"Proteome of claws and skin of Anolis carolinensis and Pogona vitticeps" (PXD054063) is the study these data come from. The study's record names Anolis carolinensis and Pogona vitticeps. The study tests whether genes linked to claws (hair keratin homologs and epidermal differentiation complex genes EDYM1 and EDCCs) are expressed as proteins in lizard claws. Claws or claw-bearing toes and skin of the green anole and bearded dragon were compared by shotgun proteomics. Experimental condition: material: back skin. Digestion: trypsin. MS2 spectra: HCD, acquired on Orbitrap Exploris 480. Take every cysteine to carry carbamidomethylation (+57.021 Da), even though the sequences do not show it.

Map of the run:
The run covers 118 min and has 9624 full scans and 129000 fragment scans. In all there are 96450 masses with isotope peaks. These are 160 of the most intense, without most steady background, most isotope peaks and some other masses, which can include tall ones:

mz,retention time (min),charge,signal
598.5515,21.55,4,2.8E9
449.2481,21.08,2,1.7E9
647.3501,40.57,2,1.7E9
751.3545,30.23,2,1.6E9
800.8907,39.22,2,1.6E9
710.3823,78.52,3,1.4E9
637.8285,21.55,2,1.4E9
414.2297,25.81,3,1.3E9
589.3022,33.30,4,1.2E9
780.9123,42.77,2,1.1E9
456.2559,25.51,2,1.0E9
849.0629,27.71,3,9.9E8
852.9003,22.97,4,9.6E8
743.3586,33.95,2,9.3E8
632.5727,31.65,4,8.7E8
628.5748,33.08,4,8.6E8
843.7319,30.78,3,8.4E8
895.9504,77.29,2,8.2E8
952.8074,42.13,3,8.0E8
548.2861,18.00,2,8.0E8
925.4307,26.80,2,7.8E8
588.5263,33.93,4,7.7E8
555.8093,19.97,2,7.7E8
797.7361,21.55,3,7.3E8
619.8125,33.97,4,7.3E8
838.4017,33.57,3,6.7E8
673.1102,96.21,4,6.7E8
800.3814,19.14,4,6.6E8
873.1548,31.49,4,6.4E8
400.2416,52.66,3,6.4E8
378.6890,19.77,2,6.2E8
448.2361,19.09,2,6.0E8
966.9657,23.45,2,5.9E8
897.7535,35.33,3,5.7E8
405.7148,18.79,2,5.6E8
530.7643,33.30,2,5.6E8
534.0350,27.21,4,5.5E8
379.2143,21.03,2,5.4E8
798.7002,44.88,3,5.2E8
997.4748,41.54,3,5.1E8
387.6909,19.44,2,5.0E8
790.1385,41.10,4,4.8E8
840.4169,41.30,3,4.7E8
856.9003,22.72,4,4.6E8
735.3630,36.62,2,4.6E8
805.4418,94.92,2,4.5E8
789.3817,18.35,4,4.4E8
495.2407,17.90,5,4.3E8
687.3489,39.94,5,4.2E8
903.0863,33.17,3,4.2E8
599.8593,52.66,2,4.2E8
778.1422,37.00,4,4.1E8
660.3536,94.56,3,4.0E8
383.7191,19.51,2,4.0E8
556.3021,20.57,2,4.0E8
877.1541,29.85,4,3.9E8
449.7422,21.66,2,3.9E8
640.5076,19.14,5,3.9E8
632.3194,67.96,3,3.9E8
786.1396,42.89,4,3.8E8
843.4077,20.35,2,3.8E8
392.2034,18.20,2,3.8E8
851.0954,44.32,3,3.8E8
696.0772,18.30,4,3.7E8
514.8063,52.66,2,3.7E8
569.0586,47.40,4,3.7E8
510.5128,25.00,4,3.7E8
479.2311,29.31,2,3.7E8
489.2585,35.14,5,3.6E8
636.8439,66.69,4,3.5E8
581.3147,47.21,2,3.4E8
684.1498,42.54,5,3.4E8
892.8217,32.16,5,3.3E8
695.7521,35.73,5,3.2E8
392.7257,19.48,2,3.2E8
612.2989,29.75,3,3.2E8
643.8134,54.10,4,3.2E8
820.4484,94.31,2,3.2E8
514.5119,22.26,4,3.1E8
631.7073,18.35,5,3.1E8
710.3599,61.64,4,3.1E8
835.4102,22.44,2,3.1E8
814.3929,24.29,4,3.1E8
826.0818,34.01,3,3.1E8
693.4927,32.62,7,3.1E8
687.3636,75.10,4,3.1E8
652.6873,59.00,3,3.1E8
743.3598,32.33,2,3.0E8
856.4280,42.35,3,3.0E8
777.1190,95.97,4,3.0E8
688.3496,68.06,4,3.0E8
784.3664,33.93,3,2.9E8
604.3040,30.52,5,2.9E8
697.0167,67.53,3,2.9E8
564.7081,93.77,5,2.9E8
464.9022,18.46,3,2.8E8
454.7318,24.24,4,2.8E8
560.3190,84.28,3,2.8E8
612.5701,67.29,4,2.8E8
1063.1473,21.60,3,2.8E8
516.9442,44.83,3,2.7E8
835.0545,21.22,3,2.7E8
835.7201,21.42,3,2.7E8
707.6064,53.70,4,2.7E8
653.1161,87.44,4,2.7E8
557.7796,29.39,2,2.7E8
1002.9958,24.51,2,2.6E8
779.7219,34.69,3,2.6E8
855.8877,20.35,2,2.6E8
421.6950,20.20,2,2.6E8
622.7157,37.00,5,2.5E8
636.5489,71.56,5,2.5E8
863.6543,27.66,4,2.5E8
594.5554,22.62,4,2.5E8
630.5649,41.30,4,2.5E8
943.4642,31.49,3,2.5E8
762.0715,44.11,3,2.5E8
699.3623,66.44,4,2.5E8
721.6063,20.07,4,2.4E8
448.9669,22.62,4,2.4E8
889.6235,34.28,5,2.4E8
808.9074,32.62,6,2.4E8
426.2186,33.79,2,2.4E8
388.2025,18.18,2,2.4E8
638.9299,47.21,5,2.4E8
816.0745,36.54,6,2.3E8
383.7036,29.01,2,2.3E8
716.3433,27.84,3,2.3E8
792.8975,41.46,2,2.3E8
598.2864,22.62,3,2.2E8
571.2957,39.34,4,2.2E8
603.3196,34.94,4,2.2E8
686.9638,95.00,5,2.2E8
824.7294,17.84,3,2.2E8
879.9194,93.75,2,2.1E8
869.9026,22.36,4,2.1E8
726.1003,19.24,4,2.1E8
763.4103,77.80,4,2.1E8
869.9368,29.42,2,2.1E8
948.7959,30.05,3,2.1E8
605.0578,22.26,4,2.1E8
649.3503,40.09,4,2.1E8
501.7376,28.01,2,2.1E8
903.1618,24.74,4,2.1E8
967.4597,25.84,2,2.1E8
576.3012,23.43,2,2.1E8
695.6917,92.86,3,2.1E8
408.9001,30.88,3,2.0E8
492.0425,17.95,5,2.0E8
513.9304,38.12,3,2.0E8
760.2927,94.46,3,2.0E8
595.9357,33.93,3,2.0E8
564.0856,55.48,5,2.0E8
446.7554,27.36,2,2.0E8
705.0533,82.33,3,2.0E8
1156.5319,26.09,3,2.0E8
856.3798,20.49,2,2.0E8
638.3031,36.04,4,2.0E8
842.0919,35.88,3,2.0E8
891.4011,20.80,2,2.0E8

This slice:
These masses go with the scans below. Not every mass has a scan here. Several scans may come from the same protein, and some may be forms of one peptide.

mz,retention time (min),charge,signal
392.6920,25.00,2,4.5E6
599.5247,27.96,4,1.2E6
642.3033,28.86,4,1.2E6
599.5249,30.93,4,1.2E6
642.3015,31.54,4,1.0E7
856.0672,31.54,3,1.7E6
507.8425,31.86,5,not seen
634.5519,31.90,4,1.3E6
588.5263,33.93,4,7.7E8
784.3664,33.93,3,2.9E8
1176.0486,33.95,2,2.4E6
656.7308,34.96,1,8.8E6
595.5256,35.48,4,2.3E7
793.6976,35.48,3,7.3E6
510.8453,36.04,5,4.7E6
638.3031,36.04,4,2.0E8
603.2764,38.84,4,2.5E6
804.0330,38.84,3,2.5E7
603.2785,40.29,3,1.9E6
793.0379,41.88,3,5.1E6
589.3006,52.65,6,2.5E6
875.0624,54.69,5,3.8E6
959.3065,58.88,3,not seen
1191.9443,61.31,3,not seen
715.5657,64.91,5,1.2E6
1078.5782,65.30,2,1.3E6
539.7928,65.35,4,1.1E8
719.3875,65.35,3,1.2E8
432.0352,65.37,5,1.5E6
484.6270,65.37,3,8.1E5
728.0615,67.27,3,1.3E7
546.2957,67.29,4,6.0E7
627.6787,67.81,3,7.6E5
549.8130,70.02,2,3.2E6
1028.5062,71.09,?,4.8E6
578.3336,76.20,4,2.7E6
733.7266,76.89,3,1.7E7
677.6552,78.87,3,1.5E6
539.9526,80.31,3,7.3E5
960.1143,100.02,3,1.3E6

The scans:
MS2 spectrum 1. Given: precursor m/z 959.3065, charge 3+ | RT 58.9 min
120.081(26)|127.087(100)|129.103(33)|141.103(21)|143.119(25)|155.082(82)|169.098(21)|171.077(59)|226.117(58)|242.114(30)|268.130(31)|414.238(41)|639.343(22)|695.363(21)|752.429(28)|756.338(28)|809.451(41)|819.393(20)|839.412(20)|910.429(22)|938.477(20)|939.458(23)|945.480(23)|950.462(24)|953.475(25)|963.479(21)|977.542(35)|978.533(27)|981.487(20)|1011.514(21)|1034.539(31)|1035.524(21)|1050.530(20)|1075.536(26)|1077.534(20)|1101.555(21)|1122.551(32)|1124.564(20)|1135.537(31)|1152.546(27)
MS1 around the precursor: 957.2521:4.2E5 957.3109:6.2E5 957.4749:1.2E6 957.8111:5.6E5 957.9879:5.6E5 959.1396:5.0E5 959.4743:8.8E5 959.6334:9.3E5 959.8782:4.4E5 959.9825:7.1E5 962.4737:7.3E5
Match: no peptide assigned

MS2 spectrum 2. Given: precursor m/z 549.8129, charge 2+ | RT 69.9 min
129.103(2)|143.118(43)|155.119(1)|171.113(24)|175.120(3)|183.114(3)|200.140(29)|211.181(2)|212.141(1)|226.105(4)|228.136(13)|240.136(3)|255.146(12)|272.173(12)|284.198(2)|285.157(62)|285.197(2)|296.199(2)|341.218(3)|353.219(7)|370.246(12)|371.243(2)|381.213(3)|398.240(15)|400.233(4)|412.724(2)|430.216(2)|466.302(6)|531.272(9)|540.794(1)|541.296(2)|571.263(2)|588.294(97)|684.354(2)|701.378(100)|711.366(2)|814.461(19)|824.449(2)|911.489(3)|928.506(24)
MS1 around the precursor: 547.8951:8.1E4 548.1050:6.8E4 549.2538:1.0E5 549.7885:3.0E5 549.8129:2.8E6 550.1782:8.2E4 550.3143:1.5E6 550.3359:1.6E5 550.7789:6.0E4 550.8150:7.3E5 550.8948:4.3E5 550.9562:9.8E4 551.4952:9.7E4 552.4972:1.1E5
Match: GINILGMQPR
Estimated probability: 99%
Peak assignments:
175.120,y1
272.173,y2
400.233,y3
531.272,y4
588.294,y5
701.378,y6
814.461,y7
928.506,y8
171.113,b2
285.157,b3
398.240,b4
255.146,y2-NH3
571.263,y5-NH3
684.354,y6-NH3
381.213,b4-NH3
143.118,a2
370.246,a4
541.296,prec-NH3^2
200.140,int IN-CO
228.136,int IN
284.198,int ILG
341.218,int INI
430.216,int LGMQ

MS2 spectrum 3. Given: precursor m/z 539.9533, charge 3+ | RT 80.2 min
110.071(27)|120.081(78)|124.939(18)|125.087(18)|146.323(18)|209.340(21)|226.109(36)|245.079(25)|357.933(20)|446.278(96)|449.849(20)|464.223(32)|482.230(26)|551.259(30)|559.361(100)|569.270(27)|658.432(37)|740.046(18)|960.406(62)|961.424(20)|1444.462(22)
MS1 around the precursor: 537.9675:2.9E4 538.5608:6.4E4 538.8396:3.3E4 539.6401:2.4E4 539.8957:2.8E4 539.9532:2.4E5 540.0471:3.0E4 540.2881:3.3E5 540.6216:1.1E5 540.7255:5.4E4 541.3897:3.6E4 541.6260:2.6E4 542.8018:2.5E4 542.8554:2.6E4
Match: HSGSISFDEVISIAR
Estimated probability: 90%
Peak assignments:
446.278,y4
559.361,y5
658.432,y6
482.230,b5
569.270,b6
960.406,b9
464.223,b5-H2O
551.259,b6-H2O
245.079,int DE
110.071,imm. H
120.081,imm. F

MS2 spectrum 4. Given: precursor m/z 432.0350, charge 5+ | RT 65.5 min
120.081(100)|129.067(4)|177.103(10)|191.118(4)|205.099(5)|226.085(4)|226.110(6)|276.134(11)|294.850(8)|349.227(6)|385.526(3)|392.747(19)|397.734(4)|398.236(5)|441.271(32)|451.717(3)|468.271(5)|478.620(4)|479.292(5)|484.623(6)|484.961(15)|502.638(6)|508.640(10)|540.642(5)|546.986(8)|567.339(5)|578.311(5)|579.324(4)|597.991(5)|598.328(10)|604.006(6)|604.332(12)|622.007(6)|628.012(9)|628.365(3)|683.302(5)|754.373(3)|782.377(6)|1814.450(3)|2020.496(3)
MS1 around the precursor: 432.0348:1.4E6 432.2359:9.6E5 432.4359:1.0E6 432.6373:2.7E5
Match: AGFAGDDAPRAVFPSIVGRPR
Estimated probability: 90%
Peak assignments:
349.227,y6^2
392.747,y7^2
441.271,y8^2
484.623,y13^3
604.006,y17^3
129.067,b2
276.134,b3
468.271,y4-NH3
567.339,y5-NH3
177.103,int GF-CO
205.099,int GF
120.081,imm. F

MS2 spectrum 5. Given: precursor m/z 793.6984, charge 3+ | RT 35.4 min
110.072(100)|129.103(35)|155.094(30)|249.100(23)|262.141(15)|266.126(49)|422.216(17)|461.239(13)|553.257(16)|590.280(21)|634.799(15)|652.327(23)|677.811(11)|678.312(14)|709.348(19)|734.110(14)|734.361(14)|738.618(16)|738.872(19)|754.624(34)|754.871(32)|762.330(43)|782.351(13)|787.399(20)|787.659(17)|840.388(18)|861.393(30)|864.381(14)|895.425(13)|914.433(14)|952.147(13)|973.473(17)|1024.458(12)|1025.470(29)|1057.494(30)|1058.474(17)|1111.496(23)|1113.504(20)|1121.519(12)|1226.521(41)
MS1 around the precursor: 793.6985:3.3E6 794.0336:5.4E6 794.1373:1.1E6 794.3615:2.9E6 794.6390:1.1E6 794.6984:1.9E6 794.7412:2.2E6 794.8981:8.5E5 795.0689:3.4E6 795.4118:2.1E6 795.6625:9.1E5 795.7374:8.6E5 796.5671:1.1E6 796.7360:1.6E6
Match: HQGVMVGMGQKDSYVGDEAQS[Formyl]K
Estimated probability: 90%
Peak assignments:
262.141,y2
461.239,y4
590.280,y5
762.330,y7
861.393,y8
1024.458,y9
1111.496,y10
1226.521,y11
677.811,y12^2
864.381,y16^2
1057.494,y20^2
1121.519,y21^2
266.126,b2
422.216,b4
553.257,b5
652.327,b6
709.348,b7
840.388,b8
1025.470,b10
634.799,b12^2
678.312,b13^2
129.103,y1-H2O
249.100,b2-NH3
110.072,imm. H

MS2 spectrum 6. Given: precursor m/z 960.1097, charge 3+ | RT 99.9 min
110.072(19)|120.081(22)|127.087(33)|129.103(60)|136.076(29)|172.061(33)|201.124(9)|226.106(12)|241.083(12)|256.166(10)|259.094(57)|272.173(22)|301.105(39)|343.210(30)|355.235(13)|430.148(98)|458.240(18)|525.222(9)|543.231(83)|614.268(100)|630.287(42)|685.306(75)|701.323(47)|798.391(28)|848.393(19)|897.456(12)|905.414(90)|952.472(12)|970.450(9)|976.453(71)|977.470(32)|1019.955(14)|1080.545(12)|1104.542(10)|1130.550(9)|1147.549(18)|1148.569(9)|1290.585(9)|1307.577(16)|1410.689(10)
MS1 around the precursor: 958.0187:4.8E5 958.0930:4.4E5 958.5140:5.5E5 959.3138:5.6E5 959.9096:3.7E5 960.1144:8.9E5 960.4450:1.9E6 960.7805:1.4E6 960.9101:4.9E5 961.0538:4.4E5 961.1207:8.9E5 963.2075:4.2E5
Match: [Acetyl]-ADEEIAALVVDNGSGMCKAGFAGDDAPR
Estimated probability: 85%
Peak assignments:
272.173,y2
343.210,y3
458.240,y4
630.287,y6
701.323,y7
848.393,y8
905.414,y9
976.453,y10
1104.542,y11
256.166,int IAA
355.235,int AALV
120.081,imm. F

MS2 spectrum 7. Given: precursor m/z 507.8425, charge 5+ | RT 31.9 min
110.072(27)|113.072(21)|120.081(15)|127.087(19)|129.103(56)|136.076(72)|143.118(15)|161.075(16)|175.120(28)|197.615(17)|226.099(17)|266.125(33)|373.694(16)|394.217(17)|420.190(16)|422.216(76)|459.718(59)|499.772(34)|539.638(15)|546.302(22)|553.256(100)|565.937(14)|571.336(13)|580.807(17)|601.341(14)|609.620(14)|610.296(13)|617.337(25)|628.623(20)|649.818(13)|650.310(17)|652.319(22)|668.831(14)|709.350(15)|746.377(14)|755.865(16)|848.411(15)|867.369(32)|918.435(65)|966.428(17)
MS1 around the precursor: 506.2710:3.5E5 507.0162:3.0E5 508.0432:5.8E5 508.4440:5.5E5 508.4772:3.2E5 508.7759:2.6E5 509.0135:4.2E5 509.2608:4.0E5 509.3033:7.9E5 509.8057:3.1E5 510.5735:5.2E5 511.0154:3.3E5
Relative to scan 5, the neutral mass is about 156.10 Da heavier. The peaks in common include that scan's b2, b4, b5, b6 and b7. Moved by the same mass, divided by the ion's charge: scan 5's y4 to 617.337 (y5 here), y5 to 746.377 (y6 here), y7 to 918.435 (y8 here), y12^2 to 755.865 (y13^2 here).
Match: HQGVMVGMGQKDSYVGDEAQS[Formyl]KR
Estimated probability: 85%
Peak assignments:
175.120,y1
546.302,y4
617.337,y5
746.377,y6
373.694,y6^2
918.435,y8
459.718,y8^2
755.865,y13^2
848.411,y15^2
565.937,y15^3
609.620,y16^3
628.623,y17^3
266.125,b2
422.216,b4
553.256,b5
652.319,b6
709.350,b7
394.217,a4
110.072,imm. H
136.076,imm. Y

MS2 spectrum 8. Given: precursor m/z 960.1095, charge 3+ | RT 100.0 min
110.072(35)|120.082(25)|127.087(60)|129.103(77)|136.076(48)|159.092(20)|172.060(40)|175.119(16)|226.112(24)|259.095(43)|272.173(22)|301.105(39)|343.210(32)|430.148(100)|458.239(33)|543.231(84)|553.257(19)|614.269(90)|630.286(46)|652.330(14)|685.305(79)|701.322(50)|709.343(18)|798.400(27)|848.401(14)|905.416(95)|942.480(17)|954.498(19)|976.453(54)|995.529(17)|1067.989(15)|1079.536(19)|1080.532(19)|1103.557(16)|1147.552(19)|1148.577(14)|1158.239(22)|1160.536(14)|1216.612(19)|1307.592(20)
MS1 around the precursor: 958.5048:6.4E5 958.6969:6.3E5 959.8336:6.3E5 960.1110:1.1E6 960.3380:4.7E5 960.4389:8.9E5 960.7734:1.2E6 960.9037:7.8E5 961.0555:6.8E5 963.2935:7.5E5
Same precursor as scan 6 and at about the same time. Recurring here: that scan's y2, y3, y4, y6, y7, y8, y9 and y10.
Match: [Acetyl]-ADEEIAALVVDNGSGMCKAGFAGDDAPR
Estimated probability: 85%
Peak assignments:
175.119,y1
272.173,y2
343.210,y3
458.239,y4
630.286,y6
701.322,y7
848.401,y8
905.416,y9
976.453,y10
120.082,imm. F

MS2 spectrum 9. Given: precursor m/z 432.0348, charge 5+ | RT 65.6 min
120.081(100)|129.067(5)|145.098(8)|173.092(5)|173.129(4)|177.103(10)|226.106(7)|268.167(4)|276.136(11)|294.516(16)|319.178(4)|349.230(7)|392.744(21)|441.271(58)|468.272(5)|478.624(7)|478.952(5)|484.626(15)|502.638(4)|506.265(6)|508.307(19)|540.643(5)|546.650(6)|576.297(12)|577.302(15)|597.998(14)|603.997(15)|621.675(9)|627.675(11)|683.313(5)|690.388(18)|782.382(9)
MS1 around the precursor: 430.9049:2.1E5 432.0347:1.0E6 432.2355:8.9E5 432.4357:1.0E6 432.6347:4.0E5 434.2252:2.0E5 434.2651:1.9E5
The same precursor as scan 4 and at about the same time. Shared peaks include that scan's b2, b3, y6^2, y7^2, y8^2, y13^3 and y17^3.
Match: AGFAGDDAPRAVFPSIVGRPR
Estimated probability: 90%
Peak assignments:
349.230,y6^2
392.744,y7^2
441.271,y8^2
294.516,y8^3
484.626,y13^3
508.307,y14^3
546.650,y15^3
603.997,y17^3
627.675,y18^3
129.067,b2
276.136,b3
468.272,y4-NH3
120.081,imm. F

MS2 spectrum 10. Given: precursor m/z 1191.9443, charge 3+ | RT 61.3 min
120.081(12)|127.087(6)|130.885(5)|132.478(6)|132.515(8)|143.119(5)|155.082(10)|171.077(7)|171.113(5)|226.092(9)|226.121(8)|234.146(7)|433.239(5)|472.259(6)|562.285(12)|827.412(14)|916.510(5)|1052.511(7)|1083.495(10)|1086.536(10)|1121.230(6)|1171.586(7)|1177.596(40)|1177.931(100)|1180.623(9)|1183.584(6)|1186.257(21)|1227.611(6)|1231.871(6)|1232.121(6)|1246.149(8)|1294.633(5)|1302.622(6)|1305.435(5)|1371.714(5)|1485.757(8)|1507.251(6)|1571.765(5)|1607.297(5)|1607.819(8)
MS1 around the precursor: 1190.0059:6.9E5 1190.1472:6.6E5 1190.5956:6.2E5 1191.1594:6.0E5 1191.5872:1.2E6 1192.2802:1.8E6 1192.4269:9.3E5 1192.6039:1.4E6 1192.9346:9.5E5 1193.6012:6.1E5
Match: AVFPSIVGRPRHQGVMVGMGQK[Carbamyl]DSYVGDEAQSK
Estimated probability: 35%
Peak assignments:
234.146,y2
433.239,y4
562.285,y5
1083.495,y10
171.113,b2
916.510,b17^2
1246.149,b23^2
1571.765,y29-NH3^2
143.119,a2
1186.257,prec-NH3^3
120.081,imm. F

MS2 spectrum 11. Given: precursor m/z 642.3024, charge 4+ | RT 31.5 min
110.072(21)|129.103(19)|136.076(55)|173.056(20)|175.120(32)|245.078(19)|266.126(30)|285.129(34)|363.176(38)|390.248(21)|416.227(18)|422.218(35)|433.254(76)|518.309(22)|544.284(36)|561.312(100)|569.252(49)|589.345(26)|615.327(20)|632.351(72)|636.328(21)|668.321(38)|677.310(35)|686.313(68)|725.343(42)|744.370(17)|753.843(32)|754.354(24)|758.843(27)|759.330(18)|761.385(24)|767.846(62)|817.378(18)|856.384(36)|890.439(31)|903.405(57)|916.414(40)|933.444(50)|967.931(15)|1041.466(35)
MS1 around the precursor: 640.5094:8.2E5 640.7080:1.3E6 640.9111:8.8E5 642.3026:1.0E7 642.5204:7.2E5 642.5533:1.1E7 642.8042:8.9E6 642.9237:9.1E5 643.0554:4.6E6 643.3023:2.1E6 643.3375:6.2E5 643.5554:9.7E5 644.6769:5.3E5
Compared with scan 7, the neutral mass is about 31.00 Da heavier. Recurring here: that scan's b2, b4 and y1.
Match: HQGVM[Oxidation]VGMGQKDSYVGDEAQSK[Carbamyl]R
Estimated probability: 90%
Peak assignments:
175.120,y1
433.254,y3
561.312,y4
632.351,y5
933.444,y8
266.126,b2
422.218,b4
569.252,b5
285.129,b5^2
668.321,b6
725.343,b7
363.176,b7^2
856.384,b8
1041.466,b10
686.313,b13^2
767.846,b14^2
817.378,b15^2
903.405,b17^2
967.931,b18^2
416.227,y3-NH3
544.284,y4-NH3
615.327,y5-NH3
744.370,y6-NH3
916.414,y8-NH3
677.310,b13-H2O^2
758.843,b14-H2O^2
759.330,b14-NH3^2
173.056,int GD
245.078,int DE
110.072,imm. H
136.076,imm. Y

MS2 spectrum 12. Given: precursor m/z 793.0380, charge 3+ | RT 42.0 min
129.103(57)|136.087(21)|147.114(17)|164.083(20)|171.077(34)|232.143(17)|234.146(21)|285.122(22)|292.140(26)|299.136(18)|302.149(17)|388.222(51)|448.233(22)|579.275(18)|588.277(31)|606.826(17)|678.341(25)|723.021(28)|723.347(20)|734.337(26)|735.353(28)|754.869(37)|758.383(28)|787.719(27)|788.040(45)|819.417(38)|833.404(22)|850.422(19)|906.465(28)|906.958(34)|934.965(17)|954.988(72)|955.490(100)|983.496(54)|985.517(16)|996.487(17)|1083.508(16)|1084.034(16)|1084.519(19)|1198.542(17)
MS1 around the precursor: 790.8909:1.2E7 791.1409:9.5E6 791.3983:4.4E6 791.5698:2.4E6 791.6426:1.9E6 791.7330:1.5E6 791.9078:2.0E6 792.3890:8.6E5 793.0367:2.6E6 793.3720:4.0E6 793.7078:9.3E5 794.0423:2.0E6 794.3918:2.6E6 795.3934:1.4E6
Match: [Delta:H(2)C(2)]-HQGVMVGMGQKDSYVGDEAQSK
Estimated probability: 85%
Peak assignments:
147.114,y1
234.146,y2
734.337,y7
833.404,y8
1083.508,y10
1198.542,y11
164.083,b1
292.140,b2
448.233,b4
579.275,b5
678.341,b6
129.103,y1-H2O
136.087,a1
1084.519,y10+i

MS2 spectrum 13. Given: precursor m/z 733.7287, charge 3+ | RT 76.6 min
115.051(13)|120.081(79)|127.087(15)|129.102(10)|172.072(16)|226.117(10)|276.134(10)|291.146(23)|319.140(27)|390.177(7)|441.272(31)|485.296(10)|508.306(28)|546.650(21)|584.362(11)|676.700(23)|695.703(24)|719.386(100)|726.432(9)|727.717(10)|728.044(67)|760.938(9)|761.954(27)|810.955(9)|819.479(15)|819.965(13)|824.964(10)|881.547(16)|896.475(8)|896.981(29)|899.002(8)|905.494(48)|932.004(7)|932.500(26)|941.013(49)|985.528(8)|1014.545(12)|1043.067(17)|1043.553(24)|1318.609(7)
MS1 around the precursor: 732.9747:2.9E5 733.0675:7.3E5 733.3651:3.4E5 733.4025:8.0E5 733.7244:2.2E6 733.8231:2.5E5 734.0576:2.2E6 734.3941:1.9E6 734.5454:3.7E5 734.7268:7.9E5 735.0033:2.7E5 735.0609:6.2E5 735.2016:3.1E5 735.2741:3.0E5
Match: [Carbamyl]-AGFAGDDAPRAVFPSIVGRPR
Estimated probability: 90%
Peak assignments:
485.296,y4
584.362,y5
881.547,y8
441.272,y8^2
726.432,y13^2
761.954,y14^2
819.479,y15^2
905.494,y17^2
941.013,y18^2
1014.545,y19^2
676.700,y19^3
1043.067,y20^2
695.703,y20^3
115.051,b1
172.072,b2
319.140,b3
390.177,b4
1318.609,b13
810.955,y15-NH3^2
896.475,y17-H2O^2
896.981,y17-NH3^2
932.004,y18-H2O^2
932.500,y18-NH3^2
291.146,a3
727.717,prec-H2O^3
728.044,prec-NH3^3
276.134,int GFA
120.081,imm. F

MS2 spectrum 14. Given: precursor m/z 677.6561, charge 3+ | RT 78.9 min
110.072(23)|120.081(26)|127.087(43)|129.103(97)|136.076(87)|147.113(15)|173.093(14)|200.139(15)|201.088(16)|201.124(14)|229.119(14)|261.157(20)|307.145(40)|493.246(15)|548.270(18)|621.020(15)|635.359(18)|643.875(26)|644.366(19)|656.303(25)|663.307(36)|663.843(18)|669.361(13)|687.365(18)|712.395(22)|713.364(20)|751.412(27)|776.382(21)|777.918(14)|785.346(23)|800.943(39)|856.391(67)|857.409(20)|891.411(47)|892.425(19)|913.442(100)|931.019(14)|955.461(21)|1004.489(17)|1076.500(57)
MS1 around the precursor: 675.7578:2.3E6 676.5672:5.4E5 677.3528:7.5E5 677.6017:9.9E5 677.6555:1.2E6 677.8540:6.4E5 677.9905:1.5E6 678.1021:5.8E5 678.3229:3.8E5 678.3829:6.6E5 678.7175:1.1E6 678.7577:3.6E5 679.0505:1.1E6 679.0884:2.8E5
Match: NLDRAVEDYVAEYSVCK
Estimated probability: 99%
Peak assignments:
147.113,y1
307.145,y2
493.246,y4
785.346,y6
856.391,y7
955.461,y8
913.442,b8
1076.500,b9
129.103,y1-H2O
200.139,a2
173.093,int AE-CO
201.088,int AE
201.124,int LD-CO
229.119,int LD
136.076,imm. Y

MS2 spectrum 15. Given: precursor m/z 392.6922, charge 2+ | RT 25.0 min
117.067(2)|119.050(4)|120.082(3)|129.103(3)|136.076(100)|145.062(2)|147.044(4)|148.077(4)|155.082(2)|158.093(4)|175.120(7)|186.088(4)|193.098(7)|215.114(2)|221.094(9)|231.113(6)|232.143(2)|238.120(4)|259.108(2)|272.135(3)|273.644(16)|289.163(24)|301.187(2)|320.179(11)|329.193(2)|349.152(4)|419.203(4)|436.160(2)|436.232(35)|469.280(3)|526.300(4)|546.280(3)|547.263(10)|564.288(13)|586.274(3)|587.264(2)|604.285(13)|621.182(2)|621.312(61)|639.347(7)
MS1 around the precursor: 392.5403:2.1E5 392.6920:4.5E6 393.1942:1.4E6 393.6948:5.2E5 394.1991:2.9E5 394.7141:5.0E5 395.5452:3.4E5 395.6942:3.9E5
Match: YGQFGGR
Estimated probability: 99%
Peak assignments:
175.120,y1
232.143,y2
289.163,y3
436.232,y4
564.288,y5
621.312,y6
221.094,b2
349.152,b3
158.093,y1-NH3
215.114,y2-NH3
272.135,y3-NH3
419.203,y4-NH3
547.263,y5-NH3
604.285,y6-NH3
193.098,a2
186.088,int GQ
120.082,imm. F
136.076,imm. Y

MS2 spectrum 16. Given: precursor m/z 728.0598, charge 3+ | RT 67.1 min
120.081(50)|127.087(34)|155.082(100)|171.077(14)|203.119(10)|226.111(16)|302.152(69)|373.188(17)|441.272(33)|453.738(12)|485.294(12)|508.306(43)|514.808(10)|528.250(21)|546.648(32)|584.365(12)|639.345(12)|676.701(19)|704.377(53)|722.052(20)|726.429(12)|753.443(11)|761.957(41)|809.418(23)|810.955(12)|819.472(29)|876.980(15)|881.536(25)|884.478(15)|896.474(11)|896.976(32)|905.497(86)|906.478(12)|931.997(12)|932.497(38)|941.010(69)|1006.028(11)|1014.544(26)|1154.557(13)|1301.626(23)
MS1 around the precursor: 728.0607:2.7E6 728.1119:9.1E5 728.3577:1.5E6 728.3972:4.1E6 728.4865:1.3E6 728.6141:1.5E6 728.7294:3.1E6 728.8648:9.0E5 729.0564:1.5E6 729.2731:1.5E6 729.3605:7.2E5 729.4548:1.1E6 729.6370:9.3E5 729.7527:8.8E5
Compared with scan 4, this peptide measures about 26.02 Da heavier. The peaks in common include that scan's y8^2. Moved by the same mass: that scan's b2 to 155.082, b3 to 302.152.
Match: [Delta:H(2)C(2)]-AGFAGDDAPRAVFPSIVGRPR
Estimated probability: 85%
Peak assignments:
485.294,y4
584.365,y5
881.536,y8
441.272,y8^2
514.808,y9^2
726.429,y13^2
761.957,y14^2
819.472,y15^2
876.980,y16^2
905.497,y17^2
941.010,y18^2
1014.544,y19^2
676.701,y19^3
155.082,b2
302.152,b3
373.188,b4
528.250,b11^2
1154.557,b12
1301.626,b13
753.443,y14-NH3^2
810.955,y15-NH3^2
896.474,y17-H2O^2
896.976,y17-NH3^2
931.997,y18-H2O^2
932.497,y18-NH3^2
1006.028,y19-NH3^2
127.087,a2
722.052,prec-H2O^3
120.081,imm. F

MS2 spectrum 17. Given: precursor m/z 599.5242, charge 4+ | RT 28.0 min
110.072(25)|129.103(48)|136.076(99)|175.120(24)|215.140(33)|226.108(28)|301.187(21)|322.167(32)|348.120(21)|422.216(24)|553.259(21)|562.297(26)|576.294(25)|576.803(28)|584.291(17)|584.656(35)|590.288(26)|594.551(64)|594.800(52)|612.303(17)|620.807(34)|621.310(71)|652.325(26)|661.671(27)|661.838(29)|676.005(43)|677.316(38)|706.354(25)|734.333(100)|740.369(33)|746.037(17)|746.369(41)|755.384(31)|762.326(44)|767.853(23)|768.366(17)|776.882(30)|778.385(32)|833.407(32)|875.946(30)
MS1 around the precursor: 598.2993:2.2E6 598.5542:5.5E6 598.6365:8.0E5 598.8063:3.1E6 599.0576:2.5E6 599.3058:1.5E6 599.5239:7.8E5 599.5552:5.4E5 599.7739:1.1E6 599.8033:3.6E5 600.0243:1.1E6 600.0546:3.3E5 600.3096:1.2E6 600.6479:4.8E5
Match: HQGVMVGM[Oxidation]GQKDS[Formyl]YVGDEAQSK
Estimated probability: 35%
Peak assignments:
562.297,y5
677.316,y6
734.333,y7
833.407,y8
422.216,b4
553.259,b5
652.325,b6
129.103,y1-H2O
110.072,imm. H
136.076,imm. Y

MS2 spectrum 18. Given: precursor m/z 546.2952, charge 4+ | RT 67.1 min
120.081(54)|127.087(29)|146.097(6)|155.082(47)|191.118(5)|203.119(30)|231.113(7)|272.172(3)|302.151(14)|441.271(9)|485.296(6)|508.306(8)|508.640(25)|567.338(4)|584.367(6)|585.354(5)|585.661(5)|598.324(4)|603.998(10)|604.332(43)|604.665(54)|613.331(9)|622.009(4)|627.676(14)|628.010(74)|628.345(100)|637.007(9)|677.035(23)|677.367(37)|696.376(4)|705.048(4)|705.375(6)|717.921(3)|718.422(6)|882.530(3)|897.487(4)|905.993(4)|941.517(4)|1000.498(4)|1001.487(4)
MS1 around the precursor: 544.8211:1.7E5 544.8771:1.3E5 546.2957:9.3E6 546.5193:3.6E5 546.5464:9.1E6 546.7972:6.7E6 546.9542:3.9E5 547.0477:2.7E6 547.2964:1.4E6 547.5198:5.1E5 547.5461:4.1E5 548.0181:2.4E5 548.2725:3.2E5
Match: [Delta:H(2)C(2)]-AGFAGDDAPRAVFPSIVGRPR
Estimated probability: 40%
Peak assignments:
272.172,y2
485.296,y4
584.367,y5
441.271,y8^2
508.306,y14^3
603.998,y17^3
627.676,y18^3
155.082,b2
302.151,b3
567.338,y5-NH3
717.921,y13-NH3^2
127.087,a2
120.081,imm. F

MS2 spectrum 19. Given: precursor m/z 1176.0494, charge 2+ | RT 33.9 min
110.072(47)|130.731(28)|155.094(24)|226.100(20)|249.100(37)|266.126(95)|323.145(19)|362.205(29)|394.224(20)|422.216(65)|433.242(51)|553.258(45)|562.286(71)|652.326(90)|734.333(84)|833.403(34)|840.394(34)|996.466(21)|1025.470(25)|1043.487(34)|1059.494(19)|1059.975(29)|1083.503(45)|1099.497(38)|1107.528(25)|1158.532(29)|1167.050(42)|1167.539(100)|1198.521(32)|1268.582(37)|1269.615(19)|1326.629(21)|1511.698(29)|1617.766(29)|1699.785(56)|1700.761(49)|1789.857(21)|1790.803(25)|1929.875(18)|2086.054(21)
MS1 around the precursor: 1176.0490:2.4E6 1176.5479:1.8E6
Compared with scan 12, this peptide measures about 26.01 Da lighter. The peaks in common include scan 12's y7, y8, y10 and y11. Moved by the same mass: that scan's b2 to 266.126, b4 to 422.216, b5 to 553.258, b6 to 652.326.
Match: HQGVMVGMGQKDSYVGDEAQSK
Estimated probability: 99%
Peak assignments:
362.205,y3
433.242,y4
562.286,y5
734.333,y7
833.403,y8
996.466,y9
1083.503,y10
1198.521,y11
1326.629,y12
1511.698,y14
1699.785,y16
1929.875,y18
1043.487,y20^2
1107.528,y21^2
266.126,b2
323.145,b3
422.216,b4
553.258,b5
652.326,b6
840.394,b8
1025.470,b10
1268.582,b12
1617.766,b15
249.100,b2-NH3
394.224,a4
1167.050,prec-H2O^2
1167.539,prec-NH3^2
110.072,imm. H

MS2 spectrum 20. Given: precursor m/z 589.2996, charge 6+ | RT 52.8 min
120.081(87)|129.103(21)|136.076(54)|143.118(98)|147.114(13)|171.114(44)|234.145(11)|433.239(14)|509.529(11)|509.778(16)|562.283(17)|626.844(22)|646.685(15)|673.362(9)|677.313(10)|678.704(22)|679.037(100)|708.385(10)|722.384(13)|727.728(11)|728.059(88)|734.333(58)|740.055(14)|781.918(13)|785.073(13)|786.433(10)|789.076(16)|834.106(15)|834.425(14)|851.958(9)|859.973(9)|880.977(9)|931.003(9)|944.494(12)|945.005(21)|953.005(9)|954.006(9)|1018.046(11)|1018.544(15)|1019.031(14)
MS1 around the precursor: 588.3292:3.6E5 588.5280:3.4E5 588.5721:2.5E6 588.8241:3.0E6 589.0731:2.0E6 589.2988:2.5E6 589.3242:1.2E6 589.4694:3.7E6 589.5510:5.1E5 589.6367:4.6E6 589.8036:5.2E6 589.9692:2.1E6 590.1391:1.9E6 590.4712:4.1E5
Relative to scan 19, this peptide measures about 1179.67 Da heavier. Recurring here: that scan's y4, y5 and y7.
Match: AVFPSIVGRPRHQGVMVGMGQKDSYVGDEAQSK
Estimated probability: 90%
Peak assignments:
147.114,y1
234.145,y2
433.239,y4
562.283,y5
677.313,y6
734.333,y7
171.114,b2
129.103,y1-H2O
143.118,a2
120.081,imm. F
136.076,imm. Y

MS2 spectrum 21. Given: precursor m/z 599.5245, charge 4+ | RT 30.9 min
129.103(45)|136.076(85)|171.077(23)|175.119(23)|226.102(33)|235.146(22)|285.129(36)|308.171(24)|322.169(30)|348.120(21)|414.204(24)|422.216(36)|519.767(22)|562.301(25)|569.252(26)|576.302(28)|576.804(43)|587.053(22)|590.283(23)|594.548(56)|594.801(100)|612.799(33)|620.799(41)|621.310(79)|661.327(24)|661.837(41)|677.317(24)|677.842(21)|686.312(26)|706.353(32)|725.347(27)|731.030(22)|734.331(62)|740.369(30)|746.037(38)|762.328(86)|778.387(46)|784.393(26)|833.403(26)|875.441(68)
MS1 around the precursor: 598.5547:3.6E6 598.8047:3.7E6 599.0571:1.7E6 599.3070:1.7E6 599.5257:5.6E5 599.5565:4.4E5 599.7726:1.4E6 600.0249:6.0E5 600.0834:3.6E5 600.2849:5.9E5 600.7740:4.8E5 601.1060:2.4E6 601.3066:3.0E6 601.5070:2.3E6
Match: HQGVM[Oxidation]VGMGQKDS[Formyl]YVGDEAQSK
Estimated probability: 20%
Other candidates: HQGVM[Oxidation]VGMGQKDSYVGDEAQS[Formyl]K [15%]
Peak assignments, taking the likeliest candidate:
677.317,y6
734.331,y7
833.403,y8
422.216,b4
569.252,b5
285.129,b5^2
725.347,b7
129.103,y1-H2O
136.076,imm. Y

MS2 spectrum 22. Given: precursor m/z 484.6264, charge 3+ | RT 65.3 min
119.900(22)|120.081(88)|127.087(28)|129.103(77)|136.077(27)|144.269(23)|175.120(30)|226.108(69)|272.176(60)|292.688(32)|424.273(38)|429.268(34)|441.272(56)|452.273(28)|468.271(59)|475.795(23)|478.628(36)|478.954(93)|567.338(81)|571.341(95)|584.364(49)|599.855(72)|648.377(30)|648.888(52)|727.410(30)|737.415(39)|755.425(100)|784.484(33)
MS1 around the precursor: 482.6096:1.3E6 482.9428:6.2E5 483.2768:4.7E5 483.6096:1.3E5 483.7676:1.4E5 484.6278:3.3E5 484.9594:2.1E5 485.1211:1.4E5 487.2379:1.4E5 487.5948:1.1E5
Match: PRAVFPSIVGRPR
Estimated probability: 99%
Peak assignments:
175.120,y1
272.176,y2
584.364,y5
292.688,y5^2
784.484,y7
441.272,y8^2
599.855,y11^2
452.273,y12^3
424.273,b4
571.341,b5
755.425,b7
468.271,y4-NH3
567.338,y5-NH3
737.415,b7-H2O
478.628,prec-H2O^3
478.954,prec-NH3^3
120.081,imm. F

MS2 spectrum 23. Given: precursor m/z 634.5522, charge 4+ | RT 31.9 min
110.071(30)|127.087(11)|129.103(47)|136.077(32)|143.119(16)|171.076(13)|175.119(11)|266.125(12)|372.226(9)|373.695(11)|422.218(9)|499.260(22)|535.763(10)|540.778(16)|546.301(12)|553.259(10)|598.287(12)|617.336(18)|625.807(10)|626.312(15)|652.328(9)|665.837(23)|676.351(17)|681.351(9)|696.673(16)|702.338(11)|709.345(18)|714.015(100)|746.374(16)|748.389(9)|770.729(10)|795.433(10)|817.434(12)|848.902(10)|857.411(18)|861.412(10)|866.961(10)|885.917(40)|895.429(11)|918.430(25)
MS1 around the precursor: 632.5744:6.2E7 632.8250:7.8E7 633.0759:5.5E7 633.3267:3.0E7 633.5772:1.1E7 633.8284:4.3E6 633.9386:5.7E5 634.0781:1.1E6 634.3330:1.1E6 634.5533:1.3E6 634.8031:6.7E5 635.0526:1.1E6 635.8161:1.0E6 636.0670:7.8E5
Same neutral mass as scan 7, at another charge and at about the same time. Shared peaks include that scan's b6, b7, y1, y4, y5, y6, y6^2 and y8.
Match: HQGVMVGMGQKDSYVGDEAQS[Formyl]KR
Estimated probability: 85%
Peak assignments:
175.119,y1
546.301,y4
617.336,y5
746.374,y6
373.695,y6^2
861.412,y7
918.430,y8
266.125,b2
422.218,b4
553.259,b5
652.328,b6
709.345,b7
681.351,a7
110.071,imm. H
136.077,imm. Y

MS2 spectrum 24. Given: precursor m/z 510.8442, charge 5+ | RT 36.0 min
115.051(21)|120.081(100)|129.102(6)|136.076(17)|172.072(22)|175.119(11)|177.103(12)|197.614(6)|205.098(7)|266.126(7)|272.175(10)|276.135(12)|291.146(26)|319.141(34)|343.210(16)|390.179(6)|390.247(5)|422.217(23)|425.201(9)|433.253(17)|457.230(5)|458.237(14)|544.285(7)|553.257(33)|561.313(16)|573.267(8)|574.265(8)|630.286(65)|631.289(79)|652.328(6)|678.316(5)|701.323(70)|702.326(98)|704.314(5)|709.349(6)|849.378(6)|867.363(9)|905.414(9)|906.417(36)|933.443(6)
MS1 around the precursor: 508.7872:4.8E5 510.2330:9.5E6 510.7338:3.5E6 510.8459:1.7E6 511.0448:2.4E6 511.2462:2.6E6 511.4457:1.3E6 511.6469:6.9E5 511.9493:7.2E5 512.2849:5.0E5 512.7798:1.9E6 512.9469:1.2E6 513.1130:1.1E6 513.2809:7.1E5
Match: HQGVMVGMGQKDSYVGDEAQSK[Carbamyl]R
Estimated probability: 40%
Peak assignments:
175.119,y1
433.253,y3
561.313,y4
933.443,y8
266.126,b2
422.217,b4
553.257,b5
652.328,b6
709.349,b7
678.316,b13^2
544.285,y4-NH3
136.076,imm. Y

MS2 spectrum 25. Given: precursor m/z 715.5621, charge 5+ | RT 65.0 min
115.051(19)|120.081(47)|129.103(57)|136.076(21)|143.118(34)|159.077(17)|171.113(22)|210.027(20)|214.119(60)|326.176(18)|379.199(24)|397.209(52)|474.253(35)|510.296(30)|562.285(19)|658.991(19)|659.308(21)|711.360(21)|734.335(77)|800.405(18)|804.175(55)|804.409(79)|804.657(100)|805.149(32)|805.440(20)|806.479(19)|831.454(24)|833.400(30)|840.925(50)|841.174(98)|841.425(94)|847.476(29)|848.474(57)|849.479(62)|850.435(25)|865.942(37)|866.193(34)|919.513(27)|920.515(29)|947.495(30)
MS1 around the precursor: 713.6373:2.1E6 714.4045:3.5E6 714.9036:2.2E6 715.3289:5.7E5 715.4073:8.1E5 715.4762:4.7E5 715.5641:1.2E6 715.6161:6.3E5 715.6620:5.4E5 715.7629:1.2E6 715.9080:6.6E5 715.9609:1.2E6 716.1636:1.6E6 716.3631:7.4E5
Match: [Carbamyl]-AVFPSIVGRPRHQGVMVGMGQKDSYVGDEAQSK
Estimated probability: 25%
Other candidates: AVFPSIVGRPRHQGVMVGMGQK[Carbamyl]DSYVGDEAQSK [10%]
Peak assignments, taking the likeliest candidate:
562.285,y5
734.335,y7
833.400,y8
115.051,b1
214.119,b2
947.495,b26^3
129.103,y1-H2O
659.308,y6-H2O
120.081,imm. F
136.076,imm. Y

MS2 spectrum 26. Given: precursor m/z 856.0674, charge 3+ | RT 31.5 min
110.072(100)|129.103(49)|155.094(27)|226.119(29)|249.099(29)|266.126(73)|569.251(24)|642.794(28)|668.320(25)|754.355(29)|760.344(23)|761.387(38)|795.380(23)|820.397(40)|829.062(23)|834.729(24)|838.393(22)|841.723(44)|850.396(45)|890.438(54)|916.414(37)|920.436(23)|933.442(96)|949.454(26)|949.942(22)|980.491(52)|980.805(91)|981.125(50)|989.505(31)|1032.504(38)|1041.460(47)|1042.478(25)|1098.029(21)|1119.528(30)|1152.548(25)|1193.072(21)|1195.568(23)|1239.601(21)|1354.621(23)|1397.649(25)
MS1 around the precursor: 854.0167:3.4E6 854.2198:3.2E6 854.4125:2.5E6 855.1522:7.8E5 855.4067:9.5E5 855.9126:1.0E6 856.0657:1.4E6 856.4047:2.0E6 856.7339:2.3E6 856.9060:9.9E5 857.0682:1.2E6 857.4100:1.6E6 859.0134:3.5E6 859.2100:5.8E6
Match: HQGVM[Oxidation]VGMGQKDSYVGDEAQSK[Carbamyl]R
Estimated probability: 35%
Peak assignments:
761.387,y6
933.442,y8
1032.504,y9
1195.568,y10
1397.649,y12
949.942,y17^2
266.126,b2
569.251,b5
668.320,b6
1041.460,b10
642.794,b12^2
916.414,y8-NH3
754.355,y13-H2O^2
249.099,b2-NH3
834.729,prec-CH4SO^3
850.396,prec-NH3^3
110.072,imm. H

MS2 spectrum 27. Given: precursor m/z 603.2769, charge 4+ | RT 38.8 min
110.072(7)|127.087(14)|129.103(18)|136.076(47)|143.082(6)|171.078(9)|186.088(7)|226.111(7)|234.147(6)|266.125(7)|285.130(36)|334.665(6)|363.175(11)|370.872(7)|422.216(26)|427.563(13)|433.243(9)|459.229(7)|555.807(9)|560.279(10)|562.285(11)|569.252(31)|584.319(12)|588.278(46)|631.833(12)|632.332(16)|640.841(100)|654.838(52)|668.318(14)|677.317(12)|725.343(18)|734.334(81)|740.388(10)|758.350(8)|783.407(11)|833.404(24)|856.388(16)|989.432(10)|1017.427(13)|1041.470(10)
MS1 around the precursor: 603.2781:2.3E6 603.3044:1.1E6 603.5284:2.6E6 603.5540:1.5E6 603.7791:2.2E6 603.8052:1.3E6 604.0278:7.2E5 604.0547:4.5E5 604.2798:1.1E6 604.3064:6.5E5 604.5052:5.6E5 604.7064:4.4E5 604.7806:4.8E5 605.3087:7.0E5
Against scan 11, this peptide measures about 156.10 Da lighter. Recurring here: scan 11's b4, b5, b5^2, b6, b7, b7^2, b8 and b10.
Match: HQGVM[Oxidation]VGMGQK[Carbamyl]DSYVGDEAQSK
Estimated probability: 85%
Peak assignments:
234.147,y2
433.243,y4
562.285,y5
677.317,y6
734.334,y7
833.404,y8
758.350,y21^3
266.125,b2
422.216,b4
569.252,b5
285.130,b5^2
668.318,b6
334.665,b6^2
725.343,b7
363.175,b7^2
856.388,b8
1041.470,b10
989.432,b18^2
129.103,y1-H2O
186.088,int QG
110.072,imm. H
136.076,imm. Y

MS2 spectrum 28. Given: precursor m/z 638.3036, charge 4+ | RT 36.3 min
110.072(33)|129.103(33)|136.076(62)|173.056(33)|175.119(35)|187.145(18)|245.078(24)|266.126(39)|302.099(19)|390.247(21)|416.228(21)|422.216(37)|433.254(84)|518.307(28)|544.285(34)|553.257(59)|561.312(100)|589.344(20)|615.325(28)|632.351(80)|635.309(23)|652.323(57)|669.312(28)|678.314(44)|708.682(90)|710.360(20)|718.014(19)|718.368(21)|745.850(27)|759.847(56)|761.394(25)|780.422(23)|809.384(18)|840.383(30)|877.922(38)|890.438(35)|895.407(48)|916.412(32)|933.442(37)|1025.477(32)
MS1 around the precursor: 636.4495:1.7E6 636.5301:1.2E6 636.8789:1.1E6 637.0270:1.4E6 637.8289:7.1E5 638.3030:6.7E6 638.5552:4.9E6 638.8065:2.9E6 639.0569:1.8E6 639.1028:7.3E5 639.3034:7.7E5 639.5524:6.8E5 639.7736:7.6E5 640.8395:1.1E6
Relative to scan 11, the neutral mass is about 16.00 Da lighter. Recurring here: that scan's b2, b4, y1, y3, y4, y5 and y8. Shifted by that mass, divided by the ion's charge: that scan's b5 to 553.257, b6 to 652.323, b8 to 840.383, b10 to 1025.477, b13^2 to 678.314.
Match: HQGVMVGMGQKDSYVGDEAQSK[Carbamyl]R
Estimated probability: 90%
Peak assignments:
175.119,y1
433.254,y3
561.312,y4
632.351,y5
761.394,y6
933.442,y8
266.126,b2
422.216,b4
553.257,b5
652.323,b6
840.383,b8
1025.477,b10
678.314,b13^2
759.847,b14^2
809.384,b15^2
895.407,b17^2
416.228,y3-NH3
544.285,y4-NH3
615.325,y5-NH3
916.412,y8-NH3
669.312,b13-H2O^2
173.056,int GD
245.078,int DE
302.099,int GDE
110.072,imm. H
136.076,imm. Y

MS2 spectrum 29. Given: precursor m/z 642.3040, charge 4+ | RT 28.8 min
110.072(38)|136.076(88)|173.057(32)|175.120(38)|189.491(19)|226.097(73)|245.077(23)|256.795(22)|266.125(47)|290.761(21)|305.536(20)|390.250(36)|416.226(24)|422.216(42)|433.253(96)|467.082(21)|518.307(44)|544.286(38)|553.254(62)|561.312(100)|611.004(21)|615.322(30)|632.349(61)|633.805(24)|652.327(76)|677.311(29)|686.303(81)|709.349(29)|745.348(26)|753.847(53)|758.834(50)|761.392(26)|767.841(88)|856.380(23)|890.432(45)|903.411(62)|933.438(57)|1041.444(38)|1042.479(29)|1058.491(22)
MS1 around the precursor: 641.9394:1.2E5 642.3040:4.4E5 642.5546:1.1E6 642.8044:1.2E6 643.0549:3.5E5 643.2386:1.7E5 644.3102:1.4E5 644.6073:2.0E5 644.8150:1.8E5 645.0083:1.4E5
The same precursor as scan 11, but 3 min earlier. A modification may sit on another residue here, which would move the fragments between the two sites. The peaks in common include that scan's b13^2, b14^2, b17^2, y1, y3, y4, y5 and y8.
Match: HQGVMVGM[Oxidation]GQKDSYVGDEAQSK[Carbamyl]R
Estimated probability: 90%
Peak assignments:
175.120,y1
433.253,y3
561.312,y4
632.349,y5
761.392,y6
933.438,y8
266.125,b2
422.216,b4
553.254,b5
652.327,b6
709.349,b7
856.380,b8
686.303,b13^2
767.841,b14^2
903.411,b17^2
416.226,y3-NH3
544.286,y4-NH3
615.322,y5-NH3
677.311,b13-H2O^2
758.834,b14-H2O^2
173.057,int GD
245.077,int DE
110.072,imm. H
136.076,imm. Y

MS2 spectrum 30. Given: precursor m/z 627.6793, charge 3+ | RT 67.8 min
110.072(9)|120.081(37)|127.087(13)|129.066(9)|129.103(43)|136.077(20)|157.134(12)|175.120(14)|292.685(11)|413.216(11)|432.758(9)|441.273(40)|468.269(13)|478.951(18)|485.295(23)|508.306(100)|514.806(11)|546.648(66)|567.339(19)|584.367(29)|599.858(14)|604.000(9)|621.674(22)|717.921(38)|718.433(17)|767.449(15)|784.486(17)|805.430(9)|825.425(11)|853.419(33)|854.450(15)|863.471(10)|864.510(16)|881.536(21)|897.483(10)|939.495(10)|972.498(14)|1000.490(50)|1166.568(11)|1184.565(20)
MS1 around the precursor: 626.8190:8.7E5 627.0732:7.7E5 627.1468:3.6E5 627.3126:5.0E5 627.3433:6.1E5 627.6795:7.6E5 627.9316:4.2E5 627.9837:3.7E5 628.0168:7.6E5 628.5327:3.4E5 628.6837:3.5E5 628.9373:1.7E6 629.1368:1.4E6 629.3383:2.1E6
Relative to scan 9, the neutral mass is about 275.12 Da lighter. Shared peaks include scan 9's b2, y8^2, y15^3 and y17^3.
Match: AGDDAPRAVFPSIVGRPR
Estimated probability: 99%
Peak assignments:
175.120,y1
485.295,y4
584.367,y5
292.685,y5^2
784.486,y7
881.536,y8
441.273,y8^2
514.806,y9^2
599.858,y11^2
546.648,y15^3
604.000,y17^3
129.066,b2
853.419,b9
1000.490,b10
1184.565,b12
805.430,b16^2
468.269,y4-NH3
567.339,y5-NH3
767.449,y7-NH3
864.510,y8-NH3
432.758,y8-NH3^2
717.921,y13-NH3^2
1166.568,b12-H2O
825.425,a9
972.498,a10
621.674,prec-H2O^3
120.081,imm. F

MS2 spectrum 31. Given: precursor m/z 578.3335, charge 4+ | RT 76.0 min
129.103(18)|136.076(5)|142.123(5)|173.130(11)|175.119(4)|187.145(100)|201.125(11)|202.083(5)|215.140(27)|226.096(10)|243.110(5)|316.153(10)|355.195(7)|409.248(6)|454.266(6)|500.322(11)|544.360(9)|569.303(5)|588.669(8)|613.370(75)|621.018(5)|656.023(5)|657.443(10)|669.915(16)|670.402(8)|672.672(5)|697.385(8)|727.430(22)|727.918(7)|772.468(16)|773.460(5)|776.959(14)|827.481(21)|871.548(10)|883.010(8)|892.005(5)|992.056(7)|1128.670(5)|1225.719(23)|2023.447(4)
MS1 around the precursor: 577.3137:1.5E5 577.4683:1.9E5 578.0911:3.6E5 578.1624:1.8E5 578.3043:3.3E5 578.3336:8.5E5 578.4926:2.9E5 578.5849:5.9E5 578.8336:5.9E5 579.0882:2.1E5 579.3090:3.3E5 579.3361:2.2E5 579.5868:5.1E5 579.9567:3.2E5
Match: TILSNQTVDIPEKVDIALKGR
Estimated probability: 99%
Peak assignments:
175.119,y1
544.360,y5
657.443,y6
772.468,y7
871.548,y8
500.322,y9^2
1128.670,y10
1225.719,y11
613.370,y11^2
409.248,y11^3
669.915,y12^2
727.430,y13^2
776.959,y14^2
827.481,y15^2
992.056,y18^2
215.140,b2
883.010,y16-NH3^2
187.145,a2
173.130,int LS-CO
201.125,int LS
202.083,int SN
243.110,int NQ
316.153,int TVD
454.266,int PEKV

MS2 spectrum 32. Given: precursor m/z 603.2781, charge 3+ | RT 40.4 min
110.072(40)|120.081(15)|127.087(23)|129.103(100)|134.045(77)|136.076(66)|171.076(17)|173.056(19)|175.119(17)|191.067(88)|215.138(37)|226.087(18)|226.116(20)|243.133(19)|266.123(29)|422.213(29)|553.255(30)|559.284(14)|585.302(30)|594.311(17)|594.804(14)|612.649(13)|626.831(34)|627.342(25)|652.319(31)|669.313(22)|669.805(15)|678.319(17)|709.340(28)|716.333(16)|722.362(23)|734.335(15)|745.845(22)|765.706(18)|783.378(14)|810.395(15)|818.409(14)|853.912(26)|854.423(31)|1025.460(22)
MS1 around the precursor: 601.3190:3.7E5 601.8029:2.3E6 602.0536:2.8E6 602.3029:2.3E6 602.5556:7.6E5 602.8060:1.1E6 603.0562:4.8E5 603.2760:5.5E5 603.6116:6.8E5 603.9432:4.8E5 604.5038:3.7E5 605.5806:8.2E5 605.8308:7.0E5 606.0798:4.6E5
Compared with scan 19, the neutral mass is about 543.27 Da lighter. The peaks in common include that scan's b2, b4, b5, b6 and b10. Shifted by that mass: scan 19's y7 to 191.067 (y2 here).
Match: HQGVMVGMGQKDSYVGD
Estimated probability: 99%
Peak assignments:
134.045,y1
191.067,y2
266.123,b2
422.213,b4
553.255,b5
652.319,b6
709.340,b7
1025.460,b10
678.319,b13^2
173.056,y2-H2O
734.335,y14-H2O^2
669.313,b13-H2O^2
669.805,b13-NH3^2
110.072,imm. H
136.076,imm. Y

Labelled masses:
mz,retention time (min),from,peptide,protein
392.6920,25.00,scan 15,YGQFGGR,Complement component C9 (A0ABM5FU52)
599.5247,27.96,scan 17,HQGVMVGM[Oxidation]GQKDS[Formyl]YVGDEAQSK (only a guess),"ACTA1, if the peptide is right"
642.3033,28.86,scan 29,HQGVMVGM[Oxidation]GQKDSYVGDEAQSK[Carbamyl]R,ACTA1
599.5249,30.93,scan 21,HQGVM[Oxidation]VGMGQKDS[Formyl]YVGDEAQSK (only a guess),"ACTA1, if the peptide is right"
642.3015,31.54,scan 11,HQGVM[Oxidation]VGMGQKDSYVGDEAQSK[Carbamyl]R,ACTA1
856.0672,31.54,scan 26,HQGVM[Oxidation]VGMGQKDSYVGDEAQSK[Carbamyl]R (only a guess),"ACTA1, if the peptide is right"
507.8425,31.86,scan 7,HQGVMVGMGQKDSYVGDEAQS[Formyl]KR,ACTA1
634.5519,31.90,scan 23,HQGVMVGMGQKDSYVGDEAQS[Formyl]KR,ACTA1
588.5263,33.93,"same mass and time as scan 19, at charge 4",HQGVMVGMGQKDSYVGDEAQSK,ACTA1
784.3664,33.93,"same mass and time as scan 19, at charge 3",HQGVMVGMGQKDSYVGDEAQSK,ACTA1
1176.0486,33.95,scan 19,HQGVMVGMGQKDSYVGDEAQSK,ACTA1
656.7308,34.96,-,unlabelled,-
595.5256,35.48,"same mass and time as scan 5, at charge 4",HQGVMVGMGQKDSYVGDEAQS[Formyl]K,ACTA1
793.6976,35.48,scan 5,HQGVMVGMGQKDSYVGDEAQS[Formyl]K,ACTA1
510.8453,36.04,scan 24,HQGVMVGMGQKDSYVGDEAQSK[Carbamyl]R (only a guess),"ACTA1, if the peptide is right"
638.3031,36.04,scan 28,HQGVMVGMGQKDSYVGDEAQSK[Carbamyl]R,ACTA1
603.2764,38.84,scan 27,HQGVM[Oxidation]VGMGQK[Carbamyl]DSYVGDEAQSK,ACTA1
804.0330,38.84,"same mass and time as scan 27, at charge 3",HQGVM[Oxidation]VGMGQK[Carbamyl]DSYVGDEAQSK,ACTA1
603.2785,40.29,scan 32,HQGVMVGMGQKDSYVGD,ACTA1
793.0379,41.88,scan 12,[Delta:H(2)C(2)]-HQGVMVGMGQKDSYVGDEAQSK,ACTA1
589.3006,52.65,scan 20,AVFPSIVGRPRHQGVMVGMGQKDSYVGDEAQSK,ACTA1
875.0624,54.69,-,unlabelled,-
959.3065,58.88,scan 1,unlabelled,-
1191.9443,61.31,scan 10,AVFPSIVGRPRHQGVMVGMGQK[Carbamyl]DSYVGDEAQSK (only a guess),"ACTA1, if the peptide is right"
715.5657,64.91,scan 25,[Carbamyl]-AVFPSIVGRPRHQGVMVGMGQKDSYVGDEAQSK (only a guess),"ACTA1, if the peptide is right"
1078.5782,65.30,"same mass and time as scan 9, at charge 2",AGFAGDDAPRAVFPSIVGRPR,ACTA1
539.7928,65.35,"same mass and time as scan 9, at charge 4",AGFAGDDAPRAVFPSIVGRPR,ACTA1
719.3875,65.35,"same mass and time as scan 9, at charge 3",AGFAGDDAPRAVFPSIVGRPR,ACTA1
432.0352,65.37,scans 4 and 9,AGFAGDDAPRAVFPSIVGRPR,ACTA1
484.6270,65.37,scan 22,PRAVFPSIVGRPR,ACTA1
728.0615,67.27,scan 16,[Delta:H(2)C(2)]-AGFAGDDAPRAVFPSIVGRPR,ACTA1
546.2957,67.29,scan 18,[Delta:H(2)C(2)]-AGFAGDDAPRAVFPSIVGRPR (only a guess),"ACTA1, if the peptide is right"
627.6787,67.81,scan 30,AGDDAPRAVFPSIVGRPR,ACTA1
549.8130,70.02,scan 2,GINILGMQPR,Complement component C9 (A0ABM5FU52)
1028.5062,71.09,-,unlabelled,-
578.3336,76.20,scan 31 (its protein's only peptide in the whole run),TILSNQTVDIPEKVDIALKGR,RPL9 (rests on one peptide)
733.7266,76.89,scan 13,[Carbamyl]-AGFAGDDAPRAVFPSIVGRPR,ACTA1
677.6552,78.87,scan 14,NLDRAVEDYVAEYSVCK,Complement component C9 (A0ABM5FU52)
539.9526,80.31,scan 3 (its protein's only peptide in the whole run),HSGSISFDEVISIAR,RPL12 (rests on one peptide)
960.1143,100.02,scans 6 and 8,[Acetyl]-ADEEIAALVVDNGSGMCKAGFAGDDAPR,a variant or close relative of ACTA1

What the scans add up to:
- Scans 2, 14 and 15: 3 peptides of Complement component C9 (C9, A0ABM5FU52). These scans cover residues 87-93, 176-185 and 506-522 of its 620 residues.
- Scans 4, 5, 6, 7, 8, 9, 11, 12, 13, 16, 19, 20, 22, 23, 27, 28, 29, 30 and 32: 8 peptides of Actin, alpha skeletal muscle (ACTA1, A0A6J0T852) or of its close relatives. Scans 10, 17, 18, 21, 24, 25 and 26 may belong here too.